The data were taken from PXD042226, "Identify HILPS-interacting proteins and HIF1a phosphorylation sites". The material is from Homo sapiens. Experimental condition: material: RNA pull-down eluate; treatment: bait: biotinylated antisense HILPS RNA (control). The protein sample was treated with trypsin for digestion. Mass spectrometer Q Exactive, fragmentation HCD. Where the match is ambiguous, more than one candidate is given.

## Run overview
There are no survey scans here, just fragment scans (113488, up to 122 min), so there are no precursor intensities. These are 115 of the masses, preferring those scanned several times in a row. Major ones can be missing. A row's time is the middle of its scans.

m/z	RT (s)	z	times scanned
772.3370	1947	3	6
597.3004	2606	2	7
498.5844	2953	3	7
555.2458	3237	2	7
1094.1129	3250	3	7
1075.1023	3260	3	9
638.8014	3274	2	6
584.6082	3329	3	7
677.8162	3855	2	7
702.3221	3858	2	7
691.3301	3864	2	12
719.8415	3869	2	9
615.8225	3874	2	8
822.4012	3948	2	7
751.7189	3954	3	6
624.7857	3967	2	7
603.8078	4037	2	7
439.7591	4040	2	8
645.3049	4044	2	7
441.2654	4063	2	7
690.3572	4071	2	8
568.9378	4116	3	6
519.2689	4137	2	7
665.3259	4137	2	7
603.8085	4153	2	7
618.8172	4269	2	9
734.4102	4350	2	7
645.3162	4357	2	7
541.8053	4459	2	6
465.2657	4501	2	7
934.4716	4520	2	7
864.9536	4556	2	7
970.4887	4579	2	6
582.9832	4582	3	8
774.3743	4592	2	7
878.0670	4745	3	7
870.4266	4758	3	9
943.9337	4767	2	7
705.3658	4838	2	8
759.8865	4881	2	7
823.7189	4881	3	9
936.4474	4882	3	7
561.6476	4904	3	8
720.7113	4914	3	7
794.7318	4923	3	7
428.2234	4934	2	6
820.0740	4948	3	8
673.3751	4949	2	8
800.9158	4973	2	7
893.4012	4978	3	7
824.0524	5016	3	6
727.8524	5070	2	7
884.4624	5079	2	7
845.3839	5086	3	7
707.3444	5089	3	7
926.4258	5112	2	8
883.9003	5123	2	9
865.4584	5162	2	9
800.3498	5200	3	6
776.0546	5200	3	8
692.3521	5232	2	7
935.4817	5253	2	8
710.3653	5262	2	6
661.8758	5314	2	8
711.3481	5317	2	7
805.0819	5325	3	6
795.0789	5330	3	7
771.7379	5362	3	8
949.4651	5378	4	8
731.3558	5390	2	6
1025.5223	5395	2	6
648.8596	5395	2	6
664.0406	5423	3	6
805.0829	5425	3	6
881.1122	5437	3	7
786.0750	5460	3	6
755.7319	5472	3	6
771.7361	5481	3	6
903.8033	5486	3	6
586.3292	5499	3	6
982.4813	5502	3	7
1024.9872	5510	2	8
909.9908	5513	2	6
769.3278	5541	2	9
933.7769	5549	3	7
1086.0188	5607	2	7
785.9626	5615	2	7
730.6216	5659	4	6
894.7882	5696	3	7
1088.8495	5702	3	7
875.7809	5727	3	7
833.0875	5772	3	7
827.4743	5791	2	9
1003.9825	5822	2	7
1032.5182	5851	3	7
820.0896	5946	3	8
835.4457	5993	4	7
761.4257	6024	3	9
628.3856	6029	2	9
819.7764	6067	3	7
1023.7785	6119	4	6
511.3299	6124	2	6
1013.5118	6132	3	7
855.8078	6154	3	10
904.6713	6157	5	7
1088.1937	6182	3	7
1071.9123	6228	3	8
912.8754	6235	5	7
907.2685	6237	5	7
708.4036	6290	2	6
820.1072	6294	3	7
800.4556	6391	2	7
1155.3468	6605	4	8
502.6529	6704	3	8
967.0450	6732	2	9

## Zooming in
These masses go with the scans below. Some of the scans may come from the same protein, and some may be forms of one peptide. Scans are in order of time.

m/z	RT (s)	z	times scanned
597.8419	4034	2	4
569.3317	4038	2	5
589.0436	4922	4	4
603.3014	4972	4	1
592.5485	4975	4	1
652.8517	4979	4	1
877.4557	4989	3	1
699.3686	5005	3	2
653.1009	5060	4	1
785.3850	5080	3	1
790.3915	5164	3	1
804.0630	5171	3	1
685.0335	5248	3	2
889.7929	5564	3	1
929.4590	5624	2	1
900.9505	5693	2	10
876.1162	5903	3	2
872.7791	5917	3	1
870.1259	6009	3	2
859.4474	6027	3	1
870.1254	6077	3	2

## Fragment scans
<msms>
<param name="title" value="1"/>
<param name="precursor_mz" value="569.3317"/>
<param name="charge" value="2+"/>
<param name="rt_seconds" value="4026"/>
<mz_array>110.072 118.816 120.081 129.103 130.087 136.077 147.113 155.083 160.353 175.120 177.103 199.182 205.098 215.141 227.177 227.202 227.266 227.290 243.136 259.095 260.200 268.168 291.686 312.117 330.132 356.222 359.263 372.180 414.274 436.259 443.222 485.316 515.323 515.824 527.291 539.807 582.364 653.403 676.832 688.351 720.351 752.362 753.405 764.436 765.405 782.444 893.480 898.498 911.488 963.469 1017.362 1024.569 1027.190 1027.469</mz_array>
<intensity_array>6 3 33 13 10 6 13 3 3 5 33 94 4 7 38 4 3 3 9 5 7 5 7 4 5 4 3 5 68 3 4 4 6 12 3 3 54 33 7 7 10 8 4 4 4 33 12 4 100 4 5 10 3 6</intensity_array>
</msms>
Fragment matches: 147.113 y1+ +K, 260.200 y2+ +I, 414.274 y4+ +PG, 485.316 y5+ +A, 582.364 y6+ +P, 291.686 y6++, 653.403 y7+ +A, 782.444 y8+ +E, 911.488 y9+ +E, 1024.569 y10+ +I, 227.177 b2+ +II, 356.222 b3+ +E, 129.103 y1-H2O+, 130.087 y1-NH3+, 764.436 y8-H2O+, 893.480 y9-H2O+, 199.182 a2+, 155.083 int(PG), 215.141 int(IE-CO), 243.136 int(IE), 259.095 int(EE), 268.168 int(PGI), 330.132 int(EEA), 372.180 int(IEE), 436.259 int(PAPGI)
Interpretation: IIEEAPAPGIK
Confidence: firm
From: Methylcrotonoyl-CoA carboxylase subunit alpha, mitochondrial (MCCC1, Q96RQ3)

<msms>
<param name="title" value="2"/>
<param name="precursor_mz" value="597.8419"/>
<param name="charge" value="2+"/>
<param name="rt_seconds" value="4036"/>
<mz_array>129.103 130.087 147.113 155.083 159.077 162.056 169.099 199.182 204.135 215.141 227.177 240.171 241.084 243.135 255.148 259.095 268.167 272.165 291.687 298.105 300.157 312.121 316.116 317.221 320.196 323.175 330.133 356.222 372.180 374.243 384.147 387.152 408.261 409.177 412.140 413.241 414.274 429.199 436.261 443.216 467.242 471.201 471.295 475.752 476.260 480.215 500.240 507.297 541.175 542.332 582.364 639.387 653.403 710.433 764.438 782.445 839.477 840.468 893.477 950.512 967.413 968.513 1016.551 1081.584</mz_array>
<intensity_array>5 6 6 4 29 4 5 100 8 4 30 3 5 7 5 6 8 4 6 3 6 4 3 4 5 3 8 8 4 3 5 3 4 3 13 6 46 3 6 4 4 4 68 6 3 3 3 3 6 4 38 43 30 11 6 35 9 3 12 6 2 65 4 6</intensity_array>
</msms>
Fragment matches: nothing assigned
Interpretation: no peptide assigned

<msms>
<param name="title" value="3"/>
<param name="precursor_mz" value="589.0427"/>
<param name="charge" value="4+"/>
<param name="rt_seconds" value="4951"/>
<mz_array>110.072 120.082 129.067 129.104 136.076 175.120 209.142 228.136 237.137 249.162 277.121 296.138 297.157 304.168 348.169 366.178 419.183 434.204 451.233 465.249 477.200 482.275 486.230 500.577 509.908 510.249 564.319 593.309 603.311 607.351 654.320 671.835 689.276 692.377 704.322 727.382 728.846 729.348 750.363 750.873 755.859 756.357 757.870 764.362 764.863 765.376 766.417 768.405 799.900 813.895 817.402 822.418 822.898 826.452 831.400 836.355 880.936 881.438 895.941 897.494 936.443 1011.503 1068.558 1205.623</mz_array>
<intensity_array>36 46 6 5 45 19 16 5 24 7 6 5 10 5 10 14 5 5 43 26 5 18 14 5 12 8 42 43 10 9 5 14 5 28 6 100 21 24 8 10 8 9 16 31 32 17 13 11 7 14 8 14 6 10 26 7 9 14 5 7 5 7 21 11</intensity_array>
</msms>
Fragment matches: 175.120 y1+ +R, 304.168 y2+ +E, 451.233 y3+ +F, 564.319 y4+ +L, 727.382 y5+ +Y, 826.452 y6+ +V, 897.494 y7+ +A, 1068.558 y9+ +GN, 1205.623 y10+ +H, 603.311 y10++, 671.835 y11++ +H, 729.348 y12++ +D, 757.870 y13++ +G, 831.400 y14++ +F, 880.936 y15++ +V, 237.137 b2+ +HV, 366.178 b3+ +E, 465.249 b4+ +V, 593.309 b5+ +Q, 297.157 b5++, 692.377 b6+ +V, 1011.503 b9+ +FGD, 728.846 b13++, 486.230 b13+++, 764.362 b14++ +A, 509.908 b14+++, 813.895 b15++ +V, 434.204 y3-NH3+, 936.443 y16-NH3++, 348.169 b3-H2O+, 822.418 b7-NH3+, 755.859 b14-NH3++, 209.142 a2+, 228.136 int(VQ), 277.121 int(FE), 110.072 immonium H, 120.082 immonium F, 136.076 immonium Y, 756.357 b14-NH3++ iso1, 764.863 b14++ iso1, 881.438 y15++ iso1
Interpretation: HVEVQVFGDHHGNAVYLFER
Confidence: firm
From: Methylcrotonoyl-CoA carboxylase subunit alpha, mitochondrial (MCCC1, Q96RQ3)

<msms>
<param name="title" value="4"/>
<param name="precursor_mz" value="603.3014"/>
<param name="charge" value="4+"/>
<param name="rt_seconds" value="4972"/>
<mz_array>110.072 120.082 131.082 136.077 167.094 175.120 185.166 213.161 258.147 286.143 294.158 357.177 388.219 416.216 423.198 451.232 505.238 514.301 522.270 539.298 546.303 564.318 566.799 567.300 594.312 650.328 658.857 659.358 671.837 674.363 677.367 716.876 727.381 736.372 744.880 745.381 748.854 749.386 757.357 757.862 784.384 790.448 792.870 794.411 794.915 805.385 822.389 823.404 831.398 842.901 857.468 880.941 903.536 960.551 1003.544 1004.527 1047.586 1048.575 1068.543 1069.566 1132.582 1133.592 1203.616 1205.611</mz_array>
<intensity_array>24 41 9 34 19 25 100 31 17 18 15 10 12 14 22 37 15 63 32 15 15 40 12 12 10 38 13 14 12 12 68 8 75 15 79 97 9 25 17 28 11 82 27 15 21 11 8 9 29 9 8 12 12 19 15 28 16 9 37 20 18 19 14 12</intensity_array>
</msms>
Relative to scan 3, this peptide measures about 57.03 Da heavier. The peaks in common include that scan's y4+, y5+, y9+, y10+, y11++, y13++, y14++ and y15++. Moved by the same mass, divided by the ion's charge: scan 3's b5+ to 650.328, b13++ to 757.357, b13+++ to 505.238, b14++ to 792.870.
Fragment matches: 175.120 y1+ +R, 451.232 y3+ +FE, 564.318 y4+ +L, 727.381 y5+ +Y, 1068.543 y9+, 1205.611 y10+ +H, 671.837 y11++ +H, 757.862 y13++ +GD, 831.398 y14++ +F, 880.941 y15++ +V, 294.158 b2+ +H[Carbamidomethyl]V, 423.198 b3+ +E, 522.270 b4+ +V, 650.328 b5+ +Q, 749.386 b6+ +V, 757.357 b13++, 505.238 b13+++, 792.870 b14++ +A, 546.303 y4-H2O+, 594.312 y10-H2O++, 748.854 y13-H2O++, 822.389 y14-H2O++, 167.094 a1+, 357.177 int(EVQ), 110.072 immonium H, 120.082 immonium F, 136.077 immonium Y
Interpretation: H[Carbamidomethyl]VEVQVFGDHHGNAVYLFER
Confidence: tentative
Lower-ranked matches: [Carbamidomethyl]-HVEVQVFGDHHGNAVYLFER (speculative)
From: Methylcrotonoyl-CoA carboxylase subunit alpha, mitochondrial (MCCC1, Q96RQ3), if the peptide is right

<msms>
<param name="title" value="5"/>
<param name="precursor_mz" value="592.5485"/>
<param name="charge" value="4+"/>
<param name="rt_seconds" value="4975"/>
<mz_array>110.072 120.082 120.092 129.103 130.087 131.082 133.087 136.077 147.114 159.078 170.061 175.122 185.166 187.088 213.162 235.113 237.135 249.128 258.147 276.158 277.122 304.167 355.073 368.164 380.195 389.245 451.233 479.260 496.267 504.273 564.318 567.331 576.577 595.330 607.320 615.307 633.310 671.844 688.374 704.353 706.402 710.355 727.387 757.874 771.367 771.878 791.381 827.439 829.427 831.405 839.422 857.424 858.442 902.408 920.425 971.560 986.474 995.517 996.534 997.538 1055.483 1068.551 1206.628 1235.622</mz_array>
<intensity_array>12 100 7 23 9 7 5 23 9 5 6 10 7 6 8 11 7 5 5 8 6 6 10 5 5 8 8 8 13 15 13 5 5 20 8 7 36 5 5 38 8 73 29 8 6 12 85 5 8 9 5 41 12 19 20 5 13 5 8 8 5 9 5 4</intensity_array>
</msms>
Against scan 3, the neutral mass is about 14.02 Da heavier. Shared peaks include that scan's y2+, y3+, y4+, y5+, y9+, y11++, y13++ and y14++. Shifted by that mass, divided by the ion's charge: that scan's b3+ to 380.195, b4+ to 479.260, b5+ to 607.320, b6+ to 706.402, b14++ to 771.367.
Fragment matches: 175.122 y1+ +R, 304.167 y2+ +E, 451.233 y3+ +F, 564.318 y4+ +L, 727.387 y5+ +Y, 1068.551 y9+, 671.844 y11++ +HH, 757.874 y13++ +GD, 831.405 y14++ +F, 237.135 b2+ +HV, 380.195 b3+ +E[Methyl], 479.260 b4+ +V, 607.320 b5+ +Q, 706.402 b6+ +V, 771.367 b14++, 710.355 y5-NH3+, 688.374 b6-H2O+, 110.072 immonium H, 120.082 immonium F, 136.077 immonium Y
Interpretation: HVE[Methyl]VQVFGDHHGNAVYLFER
Confidence: good
From: Methylcrotonoyl-CoA carboxylase subunit alpha, mitochondrial (MCCC1, Q96RQ3)

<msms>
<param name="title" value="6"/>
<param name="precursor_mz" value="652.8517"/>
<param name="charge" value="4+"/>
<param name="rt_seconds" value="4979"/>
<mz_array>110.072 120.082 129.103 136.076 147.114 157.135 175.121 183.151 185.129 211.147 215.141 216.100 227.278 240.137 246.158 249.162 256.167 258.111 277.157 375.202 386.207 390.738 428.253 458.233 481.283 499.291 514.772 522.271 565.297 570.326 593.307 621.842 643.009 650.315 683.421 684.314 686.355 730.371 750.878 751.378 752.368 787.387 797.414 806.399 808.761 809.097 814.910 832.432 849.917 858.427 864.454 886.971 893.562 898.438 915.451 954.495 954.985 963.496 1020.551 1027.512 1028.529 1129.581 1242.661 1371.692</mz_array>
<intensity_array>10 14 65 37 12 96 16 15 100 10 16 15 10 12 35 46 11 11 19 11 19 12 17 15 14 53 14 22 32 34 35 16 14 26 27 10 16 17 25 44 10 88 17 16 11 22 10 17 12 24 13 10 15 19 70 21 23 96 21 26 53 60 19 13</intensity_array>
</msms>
Fragment matches: 175.121 y1+ +R, 246.158 y2+ +A, 375.202 y3+ +E, 522.271 y4+ +F, 593.307 y5+ +A, 730.371 y6+ +H, 787.387 y7+ +G, 915.451 y8+ +Q, 458.233 y8++, 1028.529 y9+ +L, 514.772 y9++, 1129.581 y10+ +T, 565.297 y10++, 1242.661 y11+ +I, 621.842 y11++, 1371.692 y12+ +E, 686.355 y12++, 750.878 y13++ +E, 814.910 y14++ +Q, 858.427 y15++ +S, 963.496 y17++ +PL, 808.761 y22+++, 832.432 y23+++ +A, 185.129 b2+ +IA, 256.167 b3+ +A, 570.326 b6+ +GEK, 683.421 b7+ +I, 390.738 b8++ +P, 893.562 b9+ +L, 806.399 y14-NH3++, 849.917 y15-NH3++, 954.495 y17-H2O++, 954.985 y17-NH3++, 277.157 b6-NH3++, 157.135 a2+, 183.151 int(IP-CO), 211.147 int(IP), 215.141 int(IT), 216.100 int(SQ), 258.111 int(QE), 386.207 int(AGEK), 428.253 int(GEKI), 110.072 immonium H, 120.082 immonium F, 751.378 y13++ iso1, 809.097 y22+++ iso1
Interpretation: IAAGEKIPLSQEEITLQGHAFEAR
Confidence: firm
From: Methylcrotonoyl-CoA carboxylase subunit alpha, mitochondrial (MCCC1, Q96RQ3)

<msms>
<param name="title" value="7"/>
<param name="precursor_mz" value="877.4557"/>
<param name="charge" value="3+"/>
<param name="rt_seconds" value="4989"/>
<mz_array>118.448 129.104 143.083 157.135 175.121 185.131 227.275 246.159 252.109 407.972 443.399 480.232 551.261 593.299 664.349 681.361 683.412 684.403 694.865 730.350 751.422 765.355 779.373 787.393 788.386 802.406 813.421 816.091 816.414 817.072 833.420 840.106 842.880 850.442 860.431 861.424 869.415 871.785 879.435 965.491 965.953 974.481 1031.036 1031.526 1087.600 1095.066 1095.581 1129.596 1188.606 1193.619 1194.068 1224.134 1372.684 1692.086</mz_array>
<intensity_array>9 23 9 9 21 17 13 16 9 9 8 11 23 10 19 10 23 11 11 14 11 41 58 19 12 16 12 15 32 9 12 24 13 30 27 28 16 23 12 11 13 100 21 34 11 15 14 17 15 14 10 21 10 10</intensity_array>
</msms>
Against scan 6, this peptide measures about 21.97 Da heavier. Recurring here: that scan's b2+, b7+, y1+, y2+, y5+, y7+ and y10+. Shifted by that mass, divided by the ion's charge: scan 6's y15++ to 869.415, y17++ to 974.481, y22+++ to 816.091.
Fragment matches: 175.121 y1+ +R, 246.159 y2+ +A, 593.299 y5+ +AFE, 730.350 y6+ +H, 787.393 y7+ +G, 1129.596 y10+ +TLQ, 869.415 y15++, 974.481 y17++ +PL, 1031.036 y18++ +I, 1095.066 y19++ +K, 816.091 y22+++ +AGE, 185.131 b2+ +IA, 683.412 b7+, 694.865 b13++, 860.431 y15-H2O++, 965.491 y17-H2O++, 965.953 y17-NH3++, 157.135 a2+, 871.785 parent-NH3+++
Interpretation: IAAGEKIPLSQEEITLQGHAFEAR and a sodium ion in place of a proton (+21.982 Da), position not fixed by the fragments
Confidence: good
From: Methylcrotonoyl-CoA carboxylase subunit alpha, mitochondrial (MCCC1, Q96RQ3)

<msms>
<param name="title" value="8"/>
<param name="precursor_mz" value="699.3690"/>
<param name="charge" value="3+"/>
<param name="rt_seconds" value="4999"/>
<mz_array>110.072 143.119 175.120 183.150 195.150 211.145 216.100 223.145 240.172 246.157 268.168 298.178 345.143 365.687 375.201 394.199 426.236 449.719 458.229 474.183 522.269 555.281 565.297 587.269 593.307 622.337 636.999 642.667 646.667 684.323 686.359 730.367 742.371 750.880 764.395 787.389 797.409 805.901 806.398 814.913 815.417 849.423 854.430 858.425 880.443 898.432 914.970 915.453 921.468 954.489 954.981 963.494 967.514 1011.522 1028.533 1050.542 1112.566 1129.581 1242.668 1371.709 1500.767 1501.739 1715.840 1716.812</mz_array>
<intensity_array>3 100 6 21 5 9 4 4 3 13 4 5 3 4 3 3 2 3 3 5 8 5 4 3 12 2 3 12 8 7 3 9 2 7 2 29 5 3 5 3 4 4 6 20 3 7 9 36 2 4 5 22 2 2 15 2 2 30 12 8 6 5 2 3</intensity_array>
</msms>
Relative to scan 6, this peptide measures about 512.29 Da lighter. Recurring here: scan 6's y10++, y11+, y12+, y12++, y13++, y14++, y15++ and y17++. Shifted by that mass, divided by the ion's charge: that scan's y11++ to 365.687 (y6++ here).
Fragment matches: 175.120 y1+ +R, 246.157 y2+ +A, 375.201 y3+ +E, 522.269 y4+ +F, 593.307 y5+ +A, 730.367 y6+ +H, 365.687 y6++, 787.389 y7+ +G, 394.199 y7++, 915.453 y8+ +Q, 458.229 y8++, 1028.533 y9+ +L, 1129.581 y10+ +T, 565.297 y10++, 1242.668 y11+ +I, 1371.709 y12+ +E, 686.359 y12++, 750.880 y13++ +E, 814.913 y14++ +Q, 1715.840 y15+ +S, 858.425 y15++, 914.970 y16++ +L, 963.494 y17++ +P, 642.667 y17+++, 268.168 b2+ +[Carbamidomethyl]-IP, 854.430 b7+, 967.514 b8+ +I, 449.719 y8-NH3++, 742.371 y13-NH3++, 805.901 y14-H2O++, 806.398 y14-NH3++, 849.423 y15-H2O++, 954.489 y17-H2O++, 954.981 y17-NH3++, 143.119 a1+, 240.172 a2+, 183.150 int(PL-CO), 211.145 int(PL), 216.100 int(SQ), 298.178 int(PLS), 345.143 int(SQE), 426.236 int(PLSQ), 474.183 int(SQEE), 555.281 int(PLSQE), 684.323 int(PLSQEE), 110.072 immonium H, 815.417 y14++ iso1
Interpretation: [Carbamidomethyl]-IPLSQEEITLQGHAFEAR
Confidence: good
From: Methylcrotonoyl-CoA carboxylase subunit alpha, mitochondrial (MCCC1, Q96RQ3)

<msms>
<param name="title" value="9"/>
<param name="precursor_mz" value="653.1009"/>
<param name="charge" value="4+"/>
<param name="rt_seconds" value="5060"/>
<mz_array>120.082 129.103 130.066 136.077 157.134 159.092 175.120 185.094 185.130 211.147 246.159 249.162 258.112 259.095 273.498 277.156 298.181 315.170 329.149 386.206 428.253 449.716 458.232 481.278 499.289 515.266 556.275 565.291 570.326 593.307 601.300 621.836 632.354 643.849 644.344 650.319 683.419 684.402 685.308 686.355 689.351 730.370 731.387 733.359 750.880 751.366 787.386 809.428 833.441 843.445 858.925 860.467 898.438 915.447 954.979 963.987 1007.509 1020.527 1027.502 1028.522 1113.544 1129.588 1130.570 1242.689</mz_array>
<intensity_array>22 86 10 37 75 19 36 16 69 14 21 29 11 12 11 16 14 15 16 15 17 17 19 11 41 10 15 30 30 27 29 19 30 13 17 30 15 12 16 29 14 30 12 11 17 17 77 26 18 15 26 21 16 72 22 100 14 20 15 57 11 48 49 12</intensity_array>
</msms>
Against scan 6, the neutral mass is about 1.00 Da heavier. Shared peaks include that scan's y8+, y8++, y9+, y10+, y10++, y11++, y12++ and y13++. Shifted by that mass, divided by the ion's charge: scan 6's y15++ to 858.925, y17++ to 963.987.
Fragment matches: 175.120 y1+ +R, 246.159 y2+ +A, 593.307 y5+ +AFE, 730.370 y6+ +H, 787.386 y7+ +G, 915.447 y8+ +Q, 458.232 y8++, 1028.522 y9+ +L, 1129.588 y10+ +T, 565.291 y10++, 1242.689 y11+ +I, 621.836 y11++, 686.355 y12++ +E, 750.880 y13++ +E, 858.925 y15++ +SQ[Deamidated], 963.987 y17++ +PL, 1020.527 y18++ +I, 185.130 b2+ +IA, 570.326 b6+, 683.419 b7+ +I, 898.438 y8-NH3+, 449.716 y8-NH3++, 954.979 y17-H2O++, 277.156 b6-NH3++, 157.134 a2+, 211.147 int(IP), 258.112 int(AGE), 259.095 int(Q[Deamidated]E), 298.181 int(PLS), 315.170 int(GEK), 329.149 int(AAGE), 386.206 int(AGEK), 428.253 int(GEKI), 685.308 int(PLSQ[Deamidated]EE), 120.082 immonium F
Interpretation: IAAGEKIPLSQ[Deamidated]EEITLQGHAFEAR
Confidence: good
From: Methylcrotonoyl-CoA carboxylase subunit alpha, mitochondrial (MCCC1, Q96RQ3)

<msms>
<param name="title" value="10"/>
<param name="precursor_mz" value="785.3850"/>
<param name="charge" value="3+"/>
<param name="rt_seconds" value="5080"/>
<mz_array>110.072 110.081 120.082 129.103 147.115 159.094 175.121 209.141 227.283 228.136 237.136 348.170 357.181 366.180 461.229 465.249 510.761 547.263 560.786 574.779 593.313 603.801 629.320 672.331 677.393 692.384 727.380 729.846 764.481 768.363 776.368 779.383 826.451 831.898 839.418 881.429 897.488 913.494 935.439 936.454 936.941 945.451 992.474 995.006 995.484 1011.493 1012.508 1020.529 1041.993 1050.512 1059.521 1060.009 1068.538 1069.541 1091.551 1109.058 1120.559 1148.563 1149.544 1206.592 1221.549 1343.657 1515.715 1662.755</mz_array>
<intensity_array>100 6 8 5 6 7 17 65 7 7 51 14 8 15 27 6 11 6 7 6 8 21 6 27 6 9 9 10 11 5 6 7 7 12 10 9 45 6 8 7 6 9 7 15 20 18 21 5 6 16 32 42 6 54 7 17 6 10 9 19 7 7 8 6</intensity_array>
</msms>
Against scan 3, the neutral mass is about 0.99 Da heavier. Recurring here: scan 3's b4+, b5+, b6+, b9+, y1+, y5+, y6+ and y7+. Shifted by that mass, divided by the ion's charge: that scan's y9+ to 1069.541, y10+ to 1206.592, y10++ to 603.801, y11++ to 672.331, y12++ to 729.846.
Fragment matches: 175.121 y1+ +R, 727.380 y5+, 826.451 y6+ +V, 897.488 y7+ +A, 1012.508 y8+ +N[Deamidated], 1069.541 y9+ +G, 1206.592 y10+ +H, 603.801 y10++, 1343.657 y11+ +H, 672.331 y11++, 729.846 y12++ +D, 1515.715 y13+ +G, 1662.755 y14+ +F, 831.898 y14++, 881.429 y15++ +V, 945.451 y16++ +Q, 995.006 y17++ +V, 1059.521 y18++ +E, 1109.058 y19++ +V, 237.136 b2+ +HV, 366.180 b3+ +E, 465.249 b4+ +V, 593.313 b5+ +Q, 692.384 b6+ +V, 1011.493 b9+ +FGD, 1148.563 b10+ +H, 574.779 b10++, 995.484 y8-NH3+, 936.454 y16-H2O++, 936.941 y16-NH3++, 1050.512 y18-H2O++, 348.170 b3-H2O+, 209.141 a2+, 1120.559 a10+, 779.383 parent-H2O+++, 228.136 int(VQ), 357.181 int(EVQ), 110.072 immonium H, 120.082 immonium F
Interpretation: HVEVQVFGDHHGN[Deamidated]AVYLFER
Confidence: firm
From: Methylcrotonoyl-CoA carboxylase subunit alpha, mitochondrial (MCCC1, Q96RQ3)

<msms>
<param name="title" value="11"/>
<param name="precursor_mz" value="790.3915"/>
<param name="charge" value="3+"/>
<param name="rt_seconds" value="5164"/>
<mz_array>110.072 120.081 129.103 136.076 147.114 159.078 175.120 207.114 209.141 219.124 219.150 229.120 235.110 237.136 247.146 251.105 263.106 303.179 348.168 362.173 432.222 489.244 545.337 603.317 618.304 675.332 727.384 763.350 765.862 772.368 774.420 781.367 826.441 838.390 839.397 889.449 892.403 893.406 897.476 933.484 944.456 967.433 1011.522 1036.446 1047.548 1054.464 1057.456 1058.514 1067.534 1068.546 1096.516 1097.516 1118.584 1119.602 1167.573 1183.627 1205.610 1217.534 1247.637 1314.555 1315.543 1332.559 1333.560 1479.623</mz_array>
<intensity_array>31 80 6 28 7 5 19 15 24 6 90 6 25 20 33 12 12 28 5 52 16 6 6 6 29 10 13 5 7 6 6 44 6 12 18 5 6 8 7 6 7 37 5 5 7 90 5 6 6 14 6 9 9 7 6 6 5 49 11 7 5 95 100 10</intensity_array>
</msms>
Against scan 3, the neutral mass is about 16.01 Da heavier. Shared peaks include scan 3's b2+, y1+, y5+, y6+, y7+, y9+, y10+ and y10++. Moved by the same mass, divided by the ion's charge: that scan's b14++ to 772.368, y13++ to 765.862, y14++ to 839.397.
Fragment matches: 175.120 y1+ +R, 727.384 y5+, 826.441 y6+ +V, 897.476 y7+ +A, 1011.522 y8+ +N, 1068.546 y9+ +G, 1205.610 y10+ +H, 603.317 y10++, 765.862 y13++ +GDH[Oxidation], 839.397 y14++ +F, 237.136 b2+ +HV, 772.368 b14++, 944.456 y16-NH3++, 1058.514 y18-NH3++, 219.124 b2-H2O+, 348.168 b3-H2O+, 763.350 b14-H2O++, 209.141 a2+, 110.072 immonium H, 120.081 immonium F, 136.076 immonium Y
Interpretation: HVEVQVFGDH[Oxidation]HGNAVYLFER
Confidence: fair
From: Methylcrotonoyl-CoA carboxylase subunit alpha, mitochondrial (MCCC1, Q96RQ3), if the peptide is right

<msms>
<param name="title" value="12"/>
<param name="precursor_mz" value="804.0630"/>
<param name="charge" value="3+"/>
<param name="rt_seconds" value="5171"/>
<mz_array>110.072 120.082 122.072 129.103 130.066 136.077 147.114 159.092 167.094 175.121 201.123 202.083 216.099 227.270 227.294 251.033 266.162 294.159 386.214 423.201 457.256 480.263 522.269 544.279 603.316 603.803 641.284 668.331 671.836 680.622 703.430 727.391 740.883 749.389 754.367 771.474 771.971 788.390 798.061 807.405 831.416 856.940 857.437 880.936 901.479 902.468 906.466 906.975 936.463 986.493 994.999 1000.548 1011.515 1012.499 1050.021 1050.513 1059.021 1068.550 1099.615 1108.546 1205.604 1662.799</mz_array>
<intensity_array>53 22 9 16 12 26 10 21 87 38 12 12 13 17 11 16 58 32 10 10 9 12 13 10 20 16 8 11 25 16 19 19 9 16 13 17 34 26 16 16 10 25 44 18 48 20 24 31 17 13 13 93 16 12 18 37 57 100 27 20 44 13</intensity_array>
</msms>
Relative to scan 3, the neutral mass is about 57.03 Da heavier. Shared peaks include that scan's y1+, y5+, y9+, y10+, y10++, y11++ and y15++. Shifted by that mass: that scan's b2+ to 294.159, b3+ to 423.201, b4+ to 522.269, b6+ to 749.389.
Fragment matches: 175.121 y1+ +R, 727.391 y5+, 1011.515 y8+ +NAV, 1068.550 y9+ +G, 1205.604 y10+ +H, 603.316 y10++, 671.836 y11++ +H, 880.936 y15++, 1059.021 y18++ +EVQ, 1108.546 y19++ +V, 294.159 b2+ +H[Carbamidomethyl]V, 423.201 b3+ +E, 522.269 b4+ +V, 749.389 b6+ +QV, 1050.021 y18-H2O++, 936.463 b8-NH3+, 1050.513 b9-H2O+, 167.094 a1+, 266.162 a2+, 798.061 parent-H2O+++, 110.072 immonium H, 120.082 immonium F, 136.077 immonium Y
Interpretation: H[Carbamidomethyl]VEVQVFGDHHGNAVYLFER
Confidence: fair
Lower-ranked matches: [Carbamidomethyl]-HVEVQVFGDHHGNAVYLFER (speculative)
From: Methylcrotonoyl-CoA carboxylase subunit alpha, mitochondrial (MCCC1, Q96RQ3)

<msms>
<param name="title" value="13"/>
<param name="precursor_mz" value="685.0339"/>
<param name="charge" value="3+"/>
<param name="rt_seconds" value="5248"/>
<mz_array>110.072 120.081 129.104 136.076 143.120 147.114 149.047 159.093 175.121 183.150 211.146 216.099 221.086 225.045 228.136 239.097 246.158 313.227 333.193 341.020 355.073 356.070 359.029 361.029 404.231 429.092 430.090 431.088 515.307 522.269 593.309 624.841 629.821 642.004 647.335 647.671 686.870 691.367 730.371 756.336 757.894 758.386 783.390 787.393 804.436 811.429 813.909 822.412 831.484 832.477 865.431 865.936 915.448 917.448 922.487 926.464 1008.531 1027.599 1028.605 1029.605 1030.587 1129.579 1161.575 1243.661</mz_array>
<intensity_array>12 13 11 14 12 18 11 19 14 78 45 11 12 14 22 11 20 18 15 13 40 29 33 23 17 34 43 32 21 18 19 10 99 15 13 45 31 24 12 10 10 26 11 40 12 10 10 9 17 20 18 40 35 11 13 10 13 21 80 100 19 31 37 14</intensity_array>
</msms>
Fragment matches: 175.121 y1+ +R, 246.158 y2+ +A, 522.269 y4+ +FE, 593.309 y5+ +A, 730.371 y6+ +H, 787.393 y7+ +G, 915.448 y8+ +Q, 1129.579 y10+ +TL, 757.894 y13++ +E[Methyl]EI, 865.431 y15++ +SQ, 647.335 y17+++ +PL, 211.146 b2+ +IP, 811.429 b7+, 1008.531 b9-NH3+, 183.150 a2+, 110.072 immonium H, 120.081 immonium F
Interpretation: IPLSQE[Methyl]EITLQGHAFEAR
Confidence: tentative
Lower-ranked matches: IPLSQEE[Methyl]ITLQGHAFEAR (tentative)
From: Methylcrotonoyl-CoA carboxylase subunit alpha, mitochondrial (MCCC1, Q96RQ3)

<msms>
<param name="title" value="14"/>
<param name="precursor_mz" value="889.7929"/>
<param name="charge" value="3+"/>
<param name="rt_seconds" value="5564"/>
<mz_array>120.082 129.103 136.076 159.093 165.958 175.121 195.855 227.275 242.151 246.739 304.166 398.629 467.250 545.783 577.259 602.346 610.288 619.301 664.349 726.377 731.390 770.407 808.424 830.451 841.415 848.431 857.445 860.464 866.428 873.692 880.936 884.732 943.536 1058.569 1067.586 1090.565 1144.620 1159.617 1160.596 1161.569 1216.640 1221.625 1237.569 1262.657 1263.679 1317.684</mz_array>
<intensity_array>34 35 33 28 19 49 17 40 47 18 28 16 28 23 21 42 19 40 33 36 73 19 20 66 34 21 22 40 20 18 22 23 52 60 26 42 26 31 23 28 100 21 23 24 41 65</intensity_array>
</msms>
Fragment matches: 175.121 y1+ +R, 602.346 y4+ +WQL, 731.390 y5+ +E, 830.451 y6+ +V, 943.536 y7+ +L, 1058.569 y8+ +D, 1159.617 y9+ +T, 1216.640 y10+ +G, 1317.684 y11+ +T, 242.151 b2+ +LQ, 664.349 b5+ +VEH[Carbamidomethyl], 860.464 b7+ +PV, 1090.565 b9+ +TE, 545.783 b9++, 1237.569 b10+ +M[Oxidation], 619.301 b10++, 726.377 b12++ +IT, 610.288 b10-H2O++, 159.093 immonium W
Interpretation: LQVEH[Carbamidomethyl]PVTEM[Oxidation]ITGTDLVEWQLR
Confidence: tentative
Lower-ranked matches: LQVE[Carbamidomethyl]HPVTEM[Oxidation]ITGTDLVEWQLR (speculative)
From: Methylcrotonoyl-CoA carboxylase subunit alpha, mitochondrial (MCCC1, Q96RQ3), if the peptide is right

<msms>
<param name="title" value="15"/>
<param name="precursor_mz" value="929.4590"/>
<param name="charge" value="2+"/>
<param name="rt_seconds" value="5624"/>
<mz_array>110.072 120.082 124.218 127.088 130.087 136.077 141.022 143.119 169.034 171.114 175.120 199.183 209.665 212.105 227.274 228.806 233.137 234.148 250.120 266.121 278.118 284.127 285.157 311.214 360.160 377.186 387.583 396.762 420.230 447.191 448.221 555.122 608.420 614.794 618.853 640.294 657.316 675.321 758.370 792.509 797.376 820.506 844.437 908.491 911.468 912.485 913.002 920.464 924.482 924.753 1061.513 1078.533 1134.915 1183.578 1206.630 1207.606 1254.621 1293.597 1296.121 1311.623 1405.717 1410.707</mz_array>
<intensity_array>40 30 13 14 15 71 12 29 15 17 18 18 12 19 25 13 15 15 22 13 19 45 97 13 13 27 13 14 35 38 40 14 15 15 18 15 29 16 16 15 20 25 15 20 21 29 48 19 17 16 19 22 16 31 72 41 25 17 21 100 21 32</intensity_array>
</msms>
Fragment matches: 234.148 y2+ +SK, 797.376 y6+, 1183.578 y10+, 1254.621 y11+ +A, 1311.623 y12+ +G, 1410.707 y13+ +V, 171.114 b2+ +AV, 285.157 b3+ +N, 448.221 b4+ +Y, 1061.513 b11+, 130.087 y1-NH3+, 1293.597 y12-H2O+, 143.119 a2+, 420.230 a4+, 920.464 parent-H2O++, 377.186 int(VNY), 120.082 immonium F, 136.077 immonium Y
Interpretation: AVNYVGAGTVEFIM[Carbamidomethyl]DSK
Confidence: speculative
Lower-ranked matches: AVNYVGAGTVEFIMD[Carbamidomethyl]SK (speculative); AVNYVGAGTVE[Carbamidomethyl]FIMDSK (speculative)
From: Methylcrotonoyl-CoA carboxylase subunit alpha, mitochondrial (MCCC1, Q96RQ3), if the peptide is right

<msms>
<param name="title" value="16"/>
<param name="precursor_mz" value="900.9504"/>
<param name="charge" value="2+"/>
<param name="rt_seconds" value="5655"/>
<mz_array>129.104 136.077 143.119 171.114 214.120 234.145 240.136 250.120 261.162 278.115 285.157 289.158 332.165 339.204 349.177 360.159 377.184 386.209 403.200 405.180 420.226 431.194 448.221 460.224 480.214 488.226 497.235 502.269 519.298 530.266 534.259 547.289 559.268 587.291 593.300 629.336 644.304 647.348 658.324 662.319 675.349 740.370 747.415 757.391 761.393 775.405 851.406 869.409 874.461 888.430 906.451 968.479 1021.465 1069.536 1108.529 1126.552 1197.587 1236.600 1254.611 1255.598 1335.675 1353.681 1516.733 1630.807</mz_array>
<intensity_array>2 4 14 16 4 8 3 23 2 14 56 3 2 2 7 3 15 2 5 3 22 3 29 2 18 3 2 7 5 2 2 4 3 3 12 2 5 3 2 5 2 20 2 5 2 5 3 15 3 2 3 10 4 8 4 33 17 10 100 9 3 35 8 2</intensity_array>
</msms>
Fragment matches: 234.145 y2+ +SK, 349.177 y3+ +D, 480.214 y4+ +M, 593.300 y5+ +I, 740.370 y6+ +F, 869.409 y7+ +E, 968.479 y8+ +V, 1069.536 y9+ +T, 1126.552 y10+ +G, 1197.587 y11+ +A, 1254.611 y12+ +G, 1353.681 y13+ +V, 1516.733 y14+ +Y, 171.114 b2+ +AV, 285.157 b3+ +N, 448.221 b4+ +Y, 547.289 b5+ +V, 675.349 b7+ +GA, 129.104 y1-H2O+, 851.406 y7-H2O+, 1108.529 y10-H2O+, 1236.600 y12-H2O+, 1335.675 y13-H2O+, 431.194 b4-NH3+, 530.266 b5-NH3+, 587.291 b6-NH3+, 658.324 b7-NH3+, 143.119 a2+, 420.226 a4+, 519.298 a5+, 214.120 int(VN), 250.120 int(NY-CO), 261.162 int(FI), 278.115 int(NY), 360.159 int(IMD), 377.184 int(VNY), 136.077 immonium Y
Interpretation: AVNYVGAGTVEFIMDSK
Confidence: firm
From: Methylcrotonoyl-CoA carboxylase subunit alpha, mitochondrial (MCCC1, Q96RQ3)

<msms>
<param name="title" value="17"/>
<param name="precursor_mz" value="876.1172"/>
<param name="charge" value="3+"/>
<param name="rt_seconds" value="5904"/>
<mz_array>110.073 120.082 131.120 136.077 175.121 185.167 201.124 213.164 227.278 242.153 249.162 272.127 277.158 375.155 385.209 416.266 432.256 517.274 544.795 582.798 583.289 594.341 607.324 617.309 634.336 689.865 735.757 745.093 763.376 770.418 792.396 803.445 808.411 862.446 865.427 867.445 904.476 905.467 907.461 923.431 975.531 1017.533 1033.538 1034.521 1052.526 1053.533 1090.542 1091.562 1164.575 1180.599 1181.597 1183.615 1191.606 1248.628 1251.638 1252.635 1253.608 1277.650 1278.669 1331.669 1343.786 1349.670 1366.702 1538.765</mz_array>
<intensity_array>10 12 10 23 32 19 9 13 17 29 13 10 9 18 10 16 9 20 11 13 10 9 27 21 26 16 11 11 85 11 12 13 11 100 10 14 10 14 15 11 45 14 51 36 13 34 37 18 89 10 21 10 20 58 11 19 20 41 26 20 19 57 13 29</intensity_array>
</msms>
Fragment matches: 175.121 y1+ +R, 416.266 y3+ +QL, 634.336 y4+ +W[Dioxidation], 763.376 y5+ +E, 862.446 y6+ +V, 975.531 y7+ +L, 1090.542 y8+ +D, 1191.606 y9+ +T, 1248.628 y10+ +G, 1349.670 y11+ +T, 242.153 b2+ +LQ, 607.324 b5+ +VEH, 803.445 b7+ +PV, 1033.538 b9+ +TE, 517.274 b9++, 1164.575 b10+ +M, 582.798 b10++, 1277.650 b11+ +I, 689.865 b12++ +T, 617.309 y4-NH3+, 1331.669 y11-H2O+, 201.124 int(VT), 375.155 int(TGTD), 110.073 immonium H
Interpretation: LQVEHPVTEMITGTDLVEW[Dioxidation]QLR
Confidence: good
From: Methylcrotonoyl-CoA carboxylase subunit alpha, mitochondrial (MCCC1, Q96RQ3)

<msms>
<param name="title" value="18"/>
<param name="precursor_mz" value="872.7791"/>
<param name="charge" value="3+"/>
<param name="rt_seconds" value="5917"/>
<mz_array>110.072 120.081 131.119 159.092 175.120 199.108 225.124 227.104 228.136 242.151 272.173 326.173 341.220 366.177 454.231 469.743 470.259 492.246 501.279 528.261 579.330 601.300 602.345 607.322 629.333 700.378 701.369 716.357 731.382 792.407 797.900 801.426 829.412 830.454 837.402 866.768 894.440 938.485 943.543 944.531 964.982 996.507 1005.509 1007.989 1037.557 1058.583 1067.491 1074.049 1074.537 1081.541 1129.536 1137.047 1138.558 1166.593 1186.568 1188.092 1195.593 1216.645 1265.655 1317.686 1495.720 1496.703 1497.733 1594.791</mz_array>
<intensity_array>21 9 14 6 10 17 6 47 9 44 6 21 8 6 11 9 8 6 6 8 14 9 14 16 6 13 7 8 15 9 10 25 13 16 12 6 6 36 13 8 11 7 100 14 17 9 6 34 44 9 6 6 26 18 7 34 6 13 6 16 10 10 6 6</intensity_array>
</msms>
Relative to scan 17, this peptide measures about 10.01 Da lighter. Shared peaks include scan 17's b2+, b5+ and y1+.
Fragment matches: 175.120 y1+ +R, 602.345 y4+ +WQL, 731.382 y5+ +E, 830.454 y6+ +V, 943.543 y7+ +L, 1058.583 y8+ +D, 1216.645 y10+ +GT, 1317.686 y11+ +T, 1005.509 y17++, 1074.049 y18++ +H, 1138.558 y19++ +E, 1188.092 y20++ +V, 242.151 b2+ +LQ, 341.220 b3+ +V, 470.259 b4+ +E, 607.322 b5+ +H, 528.261 b9++, 1186.568 b10+ +M, 837.402 b15++, 1007.989 b18++ +LVE, 996.507 y17-H2O++, 1129.536 y19-H2O++, 225.124 b2-NH3+, 579.330 a5+, 866.768 parent-H2O+++, 228.136 int(QV), 366.177 int(VEH), 110.072 immonium H, 159.092 immonium W
Interpretation: LQVEHPVTEMITGTDLVEWQLR with a sodium ion in place of a proton (+21.982 Da) (unlocalised)
Confidence: good
From: Methylcrotonoyl-CoA carboxylase subunit alpha, mitochondrial (MCCC1, Q96RQ3)

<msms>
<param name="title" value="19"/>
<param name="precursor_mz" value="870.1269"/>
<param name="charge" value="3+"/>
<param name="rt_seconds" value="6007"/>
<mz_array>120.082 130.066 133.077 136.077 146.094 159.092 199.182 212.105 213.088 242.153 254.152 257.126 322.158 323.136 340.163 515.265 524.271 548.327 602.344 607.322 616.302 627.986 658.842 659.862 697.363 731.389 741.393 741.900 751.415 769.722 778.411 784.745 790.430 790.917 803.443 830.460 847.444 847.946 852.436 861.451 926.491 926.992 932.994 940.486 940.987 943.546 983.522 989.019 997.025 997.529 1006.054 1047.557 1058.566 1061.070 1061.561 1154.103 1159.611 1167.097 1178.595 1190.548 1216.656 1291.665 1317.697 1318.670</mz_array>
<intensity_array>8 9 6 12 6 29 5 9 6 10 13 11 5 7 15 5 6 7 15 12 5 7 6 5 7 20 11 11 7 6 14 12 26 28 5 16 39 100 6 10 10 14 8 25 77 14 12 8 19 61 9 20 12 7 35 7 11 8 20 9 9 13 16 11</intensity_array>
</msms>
Compared with scan 18, this peptide measures about 7.96 Da lighter. Shared peaks include that scan's b5+, y4+, y5+, y6+, y7+, y8+, y10+ and y11+. Shifted by that mass, divided by the ion's charge: scan 18's b9++ to 524.271, b10+ to 1178.595.
Fragment matches: 602.344 y4+, 731.389 y5+ +E, 830.460 y6+ +V, 943.546 y7+ +L, 1058.566 y8+ +D, 1159.611 y9+ +T, 1216.656 y10+ +G, 1317.697 y11+ +T, 242.153 b2+ +LQ, 607.322 b5+ +VEH, 803.443 b7+ +PV, 1047.557 b9+ +TE[Methyl], 524.271 b9++, 1178.595 b10+ +M, 1291.665 b11+ +I, 1061.070 y18-H2O++, 1061.561 y18-NH3++, 515.265 b9-H2O++, 159.092 immonium W
Interpretation: LQVEHPVTE[Methyl]MITGTDLVEWQLR
Confidence: good
From: Methylcrotonoyl-CoA carboxylase subunit alpha, mitochondrial (MCCC1, Q96RQ3)

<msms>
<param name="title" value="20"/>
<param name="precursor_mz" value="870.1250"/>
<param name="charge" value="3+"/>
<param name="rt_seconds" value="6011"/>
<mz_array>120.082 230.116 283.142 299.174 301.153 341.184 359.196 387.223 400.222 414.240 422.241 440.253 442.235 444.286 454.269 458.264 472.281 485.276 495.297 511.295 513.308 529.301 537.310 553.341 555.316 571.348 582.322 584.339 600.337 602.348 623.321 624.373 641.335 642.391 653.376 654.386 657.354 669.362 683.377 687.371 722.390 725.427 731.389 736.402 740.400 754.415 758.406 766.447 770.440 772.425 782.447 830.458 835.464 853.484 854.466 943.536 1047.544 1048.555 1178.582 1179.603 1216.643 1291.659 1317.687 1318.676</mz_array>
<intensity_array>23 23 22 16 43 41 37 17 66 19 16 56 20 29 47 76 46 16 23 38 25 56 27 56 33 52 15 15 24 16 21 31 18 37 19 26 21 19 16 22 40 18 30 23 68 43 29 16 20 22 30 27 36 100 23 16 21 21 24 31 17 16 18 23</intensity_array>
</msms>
Fragment matches: 602.348 y4+, 731.389 y5+ +E, 830.458 y6+ +V, 943.536 y7+ +L, 472.281 y7++, 1216.643 y10+ +GTD, 1317.687 y11+ +T, 1047.544 b9+, 1178.582 b10+ +M, 1291.659 b11+ +I, 1048.555 b9+ iso1
Interpretation: LQVEHPVTE[Methyl]MITGTDLVEWQLR
Confidence: speculative
Lower-ranked matches: LQVE[Methyl]HPVTEMITGTDLVEWQLR (speculative)
From: Methylcrotonoyl-CoA carboxylase subunit alpha, mitochondrial (MCCC1, Q96RQ3), if the peptide is right

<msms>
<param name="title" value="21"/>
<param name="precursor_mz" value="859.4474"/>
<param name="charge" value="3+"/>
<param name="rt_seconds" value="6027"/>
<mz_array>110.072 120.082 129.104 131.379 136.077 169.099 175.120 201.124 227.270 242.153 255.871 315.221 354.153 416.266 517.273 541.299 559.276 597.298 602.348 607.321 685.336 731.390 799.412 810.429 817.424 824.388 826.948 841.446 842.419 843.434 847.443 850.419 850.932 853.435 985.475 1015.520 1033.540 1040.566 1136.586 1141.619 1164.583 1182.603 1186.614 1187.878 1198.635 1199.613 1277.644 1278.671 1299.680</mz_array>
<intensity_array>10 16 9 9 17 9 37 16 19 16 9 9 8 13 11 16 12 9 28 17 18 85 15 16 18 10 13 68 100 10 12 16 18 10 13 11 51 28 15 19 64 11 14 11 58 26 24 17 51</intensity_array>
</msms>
Relative to scan 19, the neutral mass is about 32.04 Da lighter. Shared peaks include that scan's b2+, b5+, y4+ and y5+.
Fragment matches: 175.120 y1+ +R, 416.266 y3+ +QL, 602.348 y4+ +W, 731.390 y5+ +E, 1040.566 y8+ +D[Dehydrated]LV, 1141.619 y9+ +T, 1198.635 y10+ +G, 1299.680 y11+ +T, 242.153 b2+ +LQ, 607.321 b5+ +VEH, 1033.540 b9+, 517.273 b9++, 1164.583 b10+ +M, 1015.520 b9-H2O+, 1136.586 a10+, 853.435 parent-H2O+++, 201.124 int(VT), 110.072 immonium H
Interpretation: LQVEHPVTEMITGTD[Dehydrated]LVEWQLR
Confidence: good
From: Methylcrotonoyl-CoA carboxylase subunit alpha, mitochondrial (MCCC1, Q96RQ3)

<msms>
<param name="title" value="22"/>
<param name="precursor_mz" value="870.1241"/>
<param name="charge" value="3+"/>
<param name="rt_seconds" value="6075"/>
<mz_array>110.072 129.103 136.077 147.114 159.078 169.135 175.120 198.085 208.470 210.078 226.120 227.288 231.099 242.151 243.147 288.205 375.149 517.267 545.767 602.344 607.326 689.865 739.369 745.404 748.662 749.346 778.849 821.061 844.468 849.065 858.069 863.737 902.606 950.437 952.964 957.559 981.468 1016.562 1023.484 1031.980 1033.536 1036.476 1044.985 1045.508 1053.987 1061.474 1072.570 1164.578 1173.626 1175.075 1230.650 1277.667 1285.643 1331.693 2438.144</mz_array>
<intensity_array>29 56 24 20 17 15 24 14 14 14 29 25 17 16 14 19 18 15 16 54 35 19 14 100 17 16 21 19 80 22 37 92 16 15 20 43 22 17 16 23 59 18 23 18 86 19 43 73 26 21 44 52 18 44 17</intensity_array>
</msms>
Same precursor as scan 19. A modification may sit on another residue here, which would move the fragments between the two sites. The peaks in common include that scan's b2+, b5+ and y4+.
Fragment matches: 175.120 y1+ +R, 288.205 y2+ +L, 602.344 y4+ +WQ, 745.404 y5+ +E[Methyl], 844.468 y6+ +V, 957.559 y7+ +L, 1072.570 y8+ +D, 1173.626 y9+ +T, 1230.650 y10+ +G, 1331.693 y11+ +T, 242.151 b2+ +LQ, 607.326 b5+ +VEH, 1033.536 b9+, 517.267 b9++, 1164.578 b10+ +M, 1277.667 b11+ +I, 689.865 b12++ +T, 159.078 int(TG), 231.099 int(TE), 110.072 immonium H
Interpretation: LQVEHPVTEMITGTDLVE[Methyl]WQLR
Confidence: good
From: Methylcrotonoyl-CoA carboxylase subunit alpha, mitochondrial (MCCC1, Q96RQ3)

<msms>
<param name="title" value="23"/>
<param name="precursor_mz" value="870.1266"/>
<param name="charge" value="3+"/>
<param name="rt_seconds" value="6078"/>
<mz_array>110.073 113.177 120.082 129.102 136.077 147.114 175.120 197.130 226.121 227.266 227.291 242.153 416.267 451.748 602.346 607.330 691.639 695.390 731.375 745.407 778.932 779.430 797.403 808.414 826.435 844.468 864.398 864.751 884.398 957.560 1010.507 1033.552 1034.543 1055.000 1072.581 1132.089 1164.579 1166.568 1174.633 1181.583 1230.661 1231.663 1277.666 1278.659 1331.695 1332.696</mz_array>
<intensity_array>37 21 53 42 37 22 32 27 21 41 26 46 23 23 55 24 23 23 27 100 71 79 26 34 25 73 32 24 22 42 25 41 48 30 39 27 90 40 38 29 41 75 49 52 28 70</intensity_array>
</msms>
Same precursor as scan 19. A modification may sit on another residue here, which would move the fragments between the two sites. Recurring here: that scan's b2+, b5+ and y4+.
Fragment matches: 175.120 y1+ +R, 416.267 y3+ +QL, 602.346 y4+ +W, 745.407 y5+ +E[Methyl], 844.468 y6+ +V, 957.560 y7+ +L, 1072.581 y8+ +D, 1230.661 y10+ +GT, 1331.695 y11+ +T, 242.153 b2+ +LQ, 607.330 b5+ +VEH, 1033.552 b9+, 1164.579 b10+ +M, 1277.666 b11+ +I, 110.073 immonium H, 1278.659 b11+ iso1
Interpretation: LQVEHPVTEMITGTDLVE[Methyl]WQLR
Confidence: good
From: Methylcrotonoyl-CoA carboxylase subunit alpha, mitochondrial (MCCC1, Q96RQ3)

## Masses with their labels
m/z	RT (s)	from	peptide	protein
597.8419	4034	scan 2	no label	-
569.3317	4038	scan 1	IIEEAPAPGIK	MCCC1
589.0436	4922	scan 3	HVEVQVFGDHHGNAVYLFER	MCCC1
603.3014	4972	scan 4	H[Carbamidomethyl]VEVQVFGDHHGNAVYLFER (uncertain)	MCCC1, if the peptide is right
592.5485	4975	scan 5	HVE[Methyl]VQVFGDHHGNAVYLFER	MCCC1
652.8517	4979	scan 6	IAAGEKIPLSQEEITLQGHAFEAR	MCCC1
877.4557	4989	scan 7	IAAGEKIPLSQEEITLQGHAFEAR plus a sodium ion in place of a proton (+21.982 Da), site not determined	MCCC1
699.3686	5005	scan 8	[Carbamidomethyl]-IPLSQEEITLQGHAFEAR	MCCC1
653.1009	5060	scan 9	IAAGEKIPLSQ[Deamidated]EEITLQGHAFEAR	MCCC1
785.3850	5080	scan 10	HVEVQVFGDHHGN[Deamidated]AVYLFER	MCCC1
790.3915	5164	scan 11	HVEVQVFGDH[Oxidation]HGNAVYLFER (uncertain)	MCCC1, if the peptide is right
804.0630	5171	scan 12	H[Carbamidomethyl]VEVQVFGDHHGNAVYLFER (site uncertain)	MCCC1
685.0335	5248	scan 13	IPLSQE[Methyl]EITLQGHAFEAR (site uncertain)	MCCC1
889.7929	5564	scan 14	LQVEH[Carbamidomethyl]PVTEM[Oxidation]ITGTDLVEWQLR (only a guess)	MCCC1, if the peptide is right
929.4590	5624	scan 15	AVNYVGAGTVEFIM[Carbamidomethyl]DSK (only a guess)	MCCC1, if the peptide is right
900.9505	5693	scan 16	AVNYVGAGTVEFIMDSK	MCCC1
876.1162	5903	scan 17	LQVEHPVTEMITGTDLVEW[Dioxidation]QLR	MCCC1
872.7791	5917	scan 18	LQVEHPVTEMITGTDLVEWQLR with a sodium ion in place of a proton (+21.982 Da); the site is not settled	MCCC1
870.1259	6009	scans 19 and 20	LQVEHPVTE[Methyl]MITGTDLVEWQLR	MCCC1
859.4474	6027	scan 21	LQVEHPVTEMITGTD[Dehydrated]LVEWQLR	MCCC1
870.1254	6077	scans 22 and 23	LQVEHPVTEMITGTDLVE[Methyl]WQLR	MCCC1

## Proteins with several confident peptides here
- Scans 1, 3, 5, 6, 7, 8, 9, 10, 12, 13, 16, 17, 18, 19, 21, 22 and 23: 6 peptides of Methylcrotonoyl-CoA carboxylase subunit alpha, mitochondrial (MCCC1, Q96RQ3). These scans cover residues 255-274, 285-295, 312-328 and 340-385 of its 725 residues. Scans 4, 11, 14, 15 and 20 may belong here too.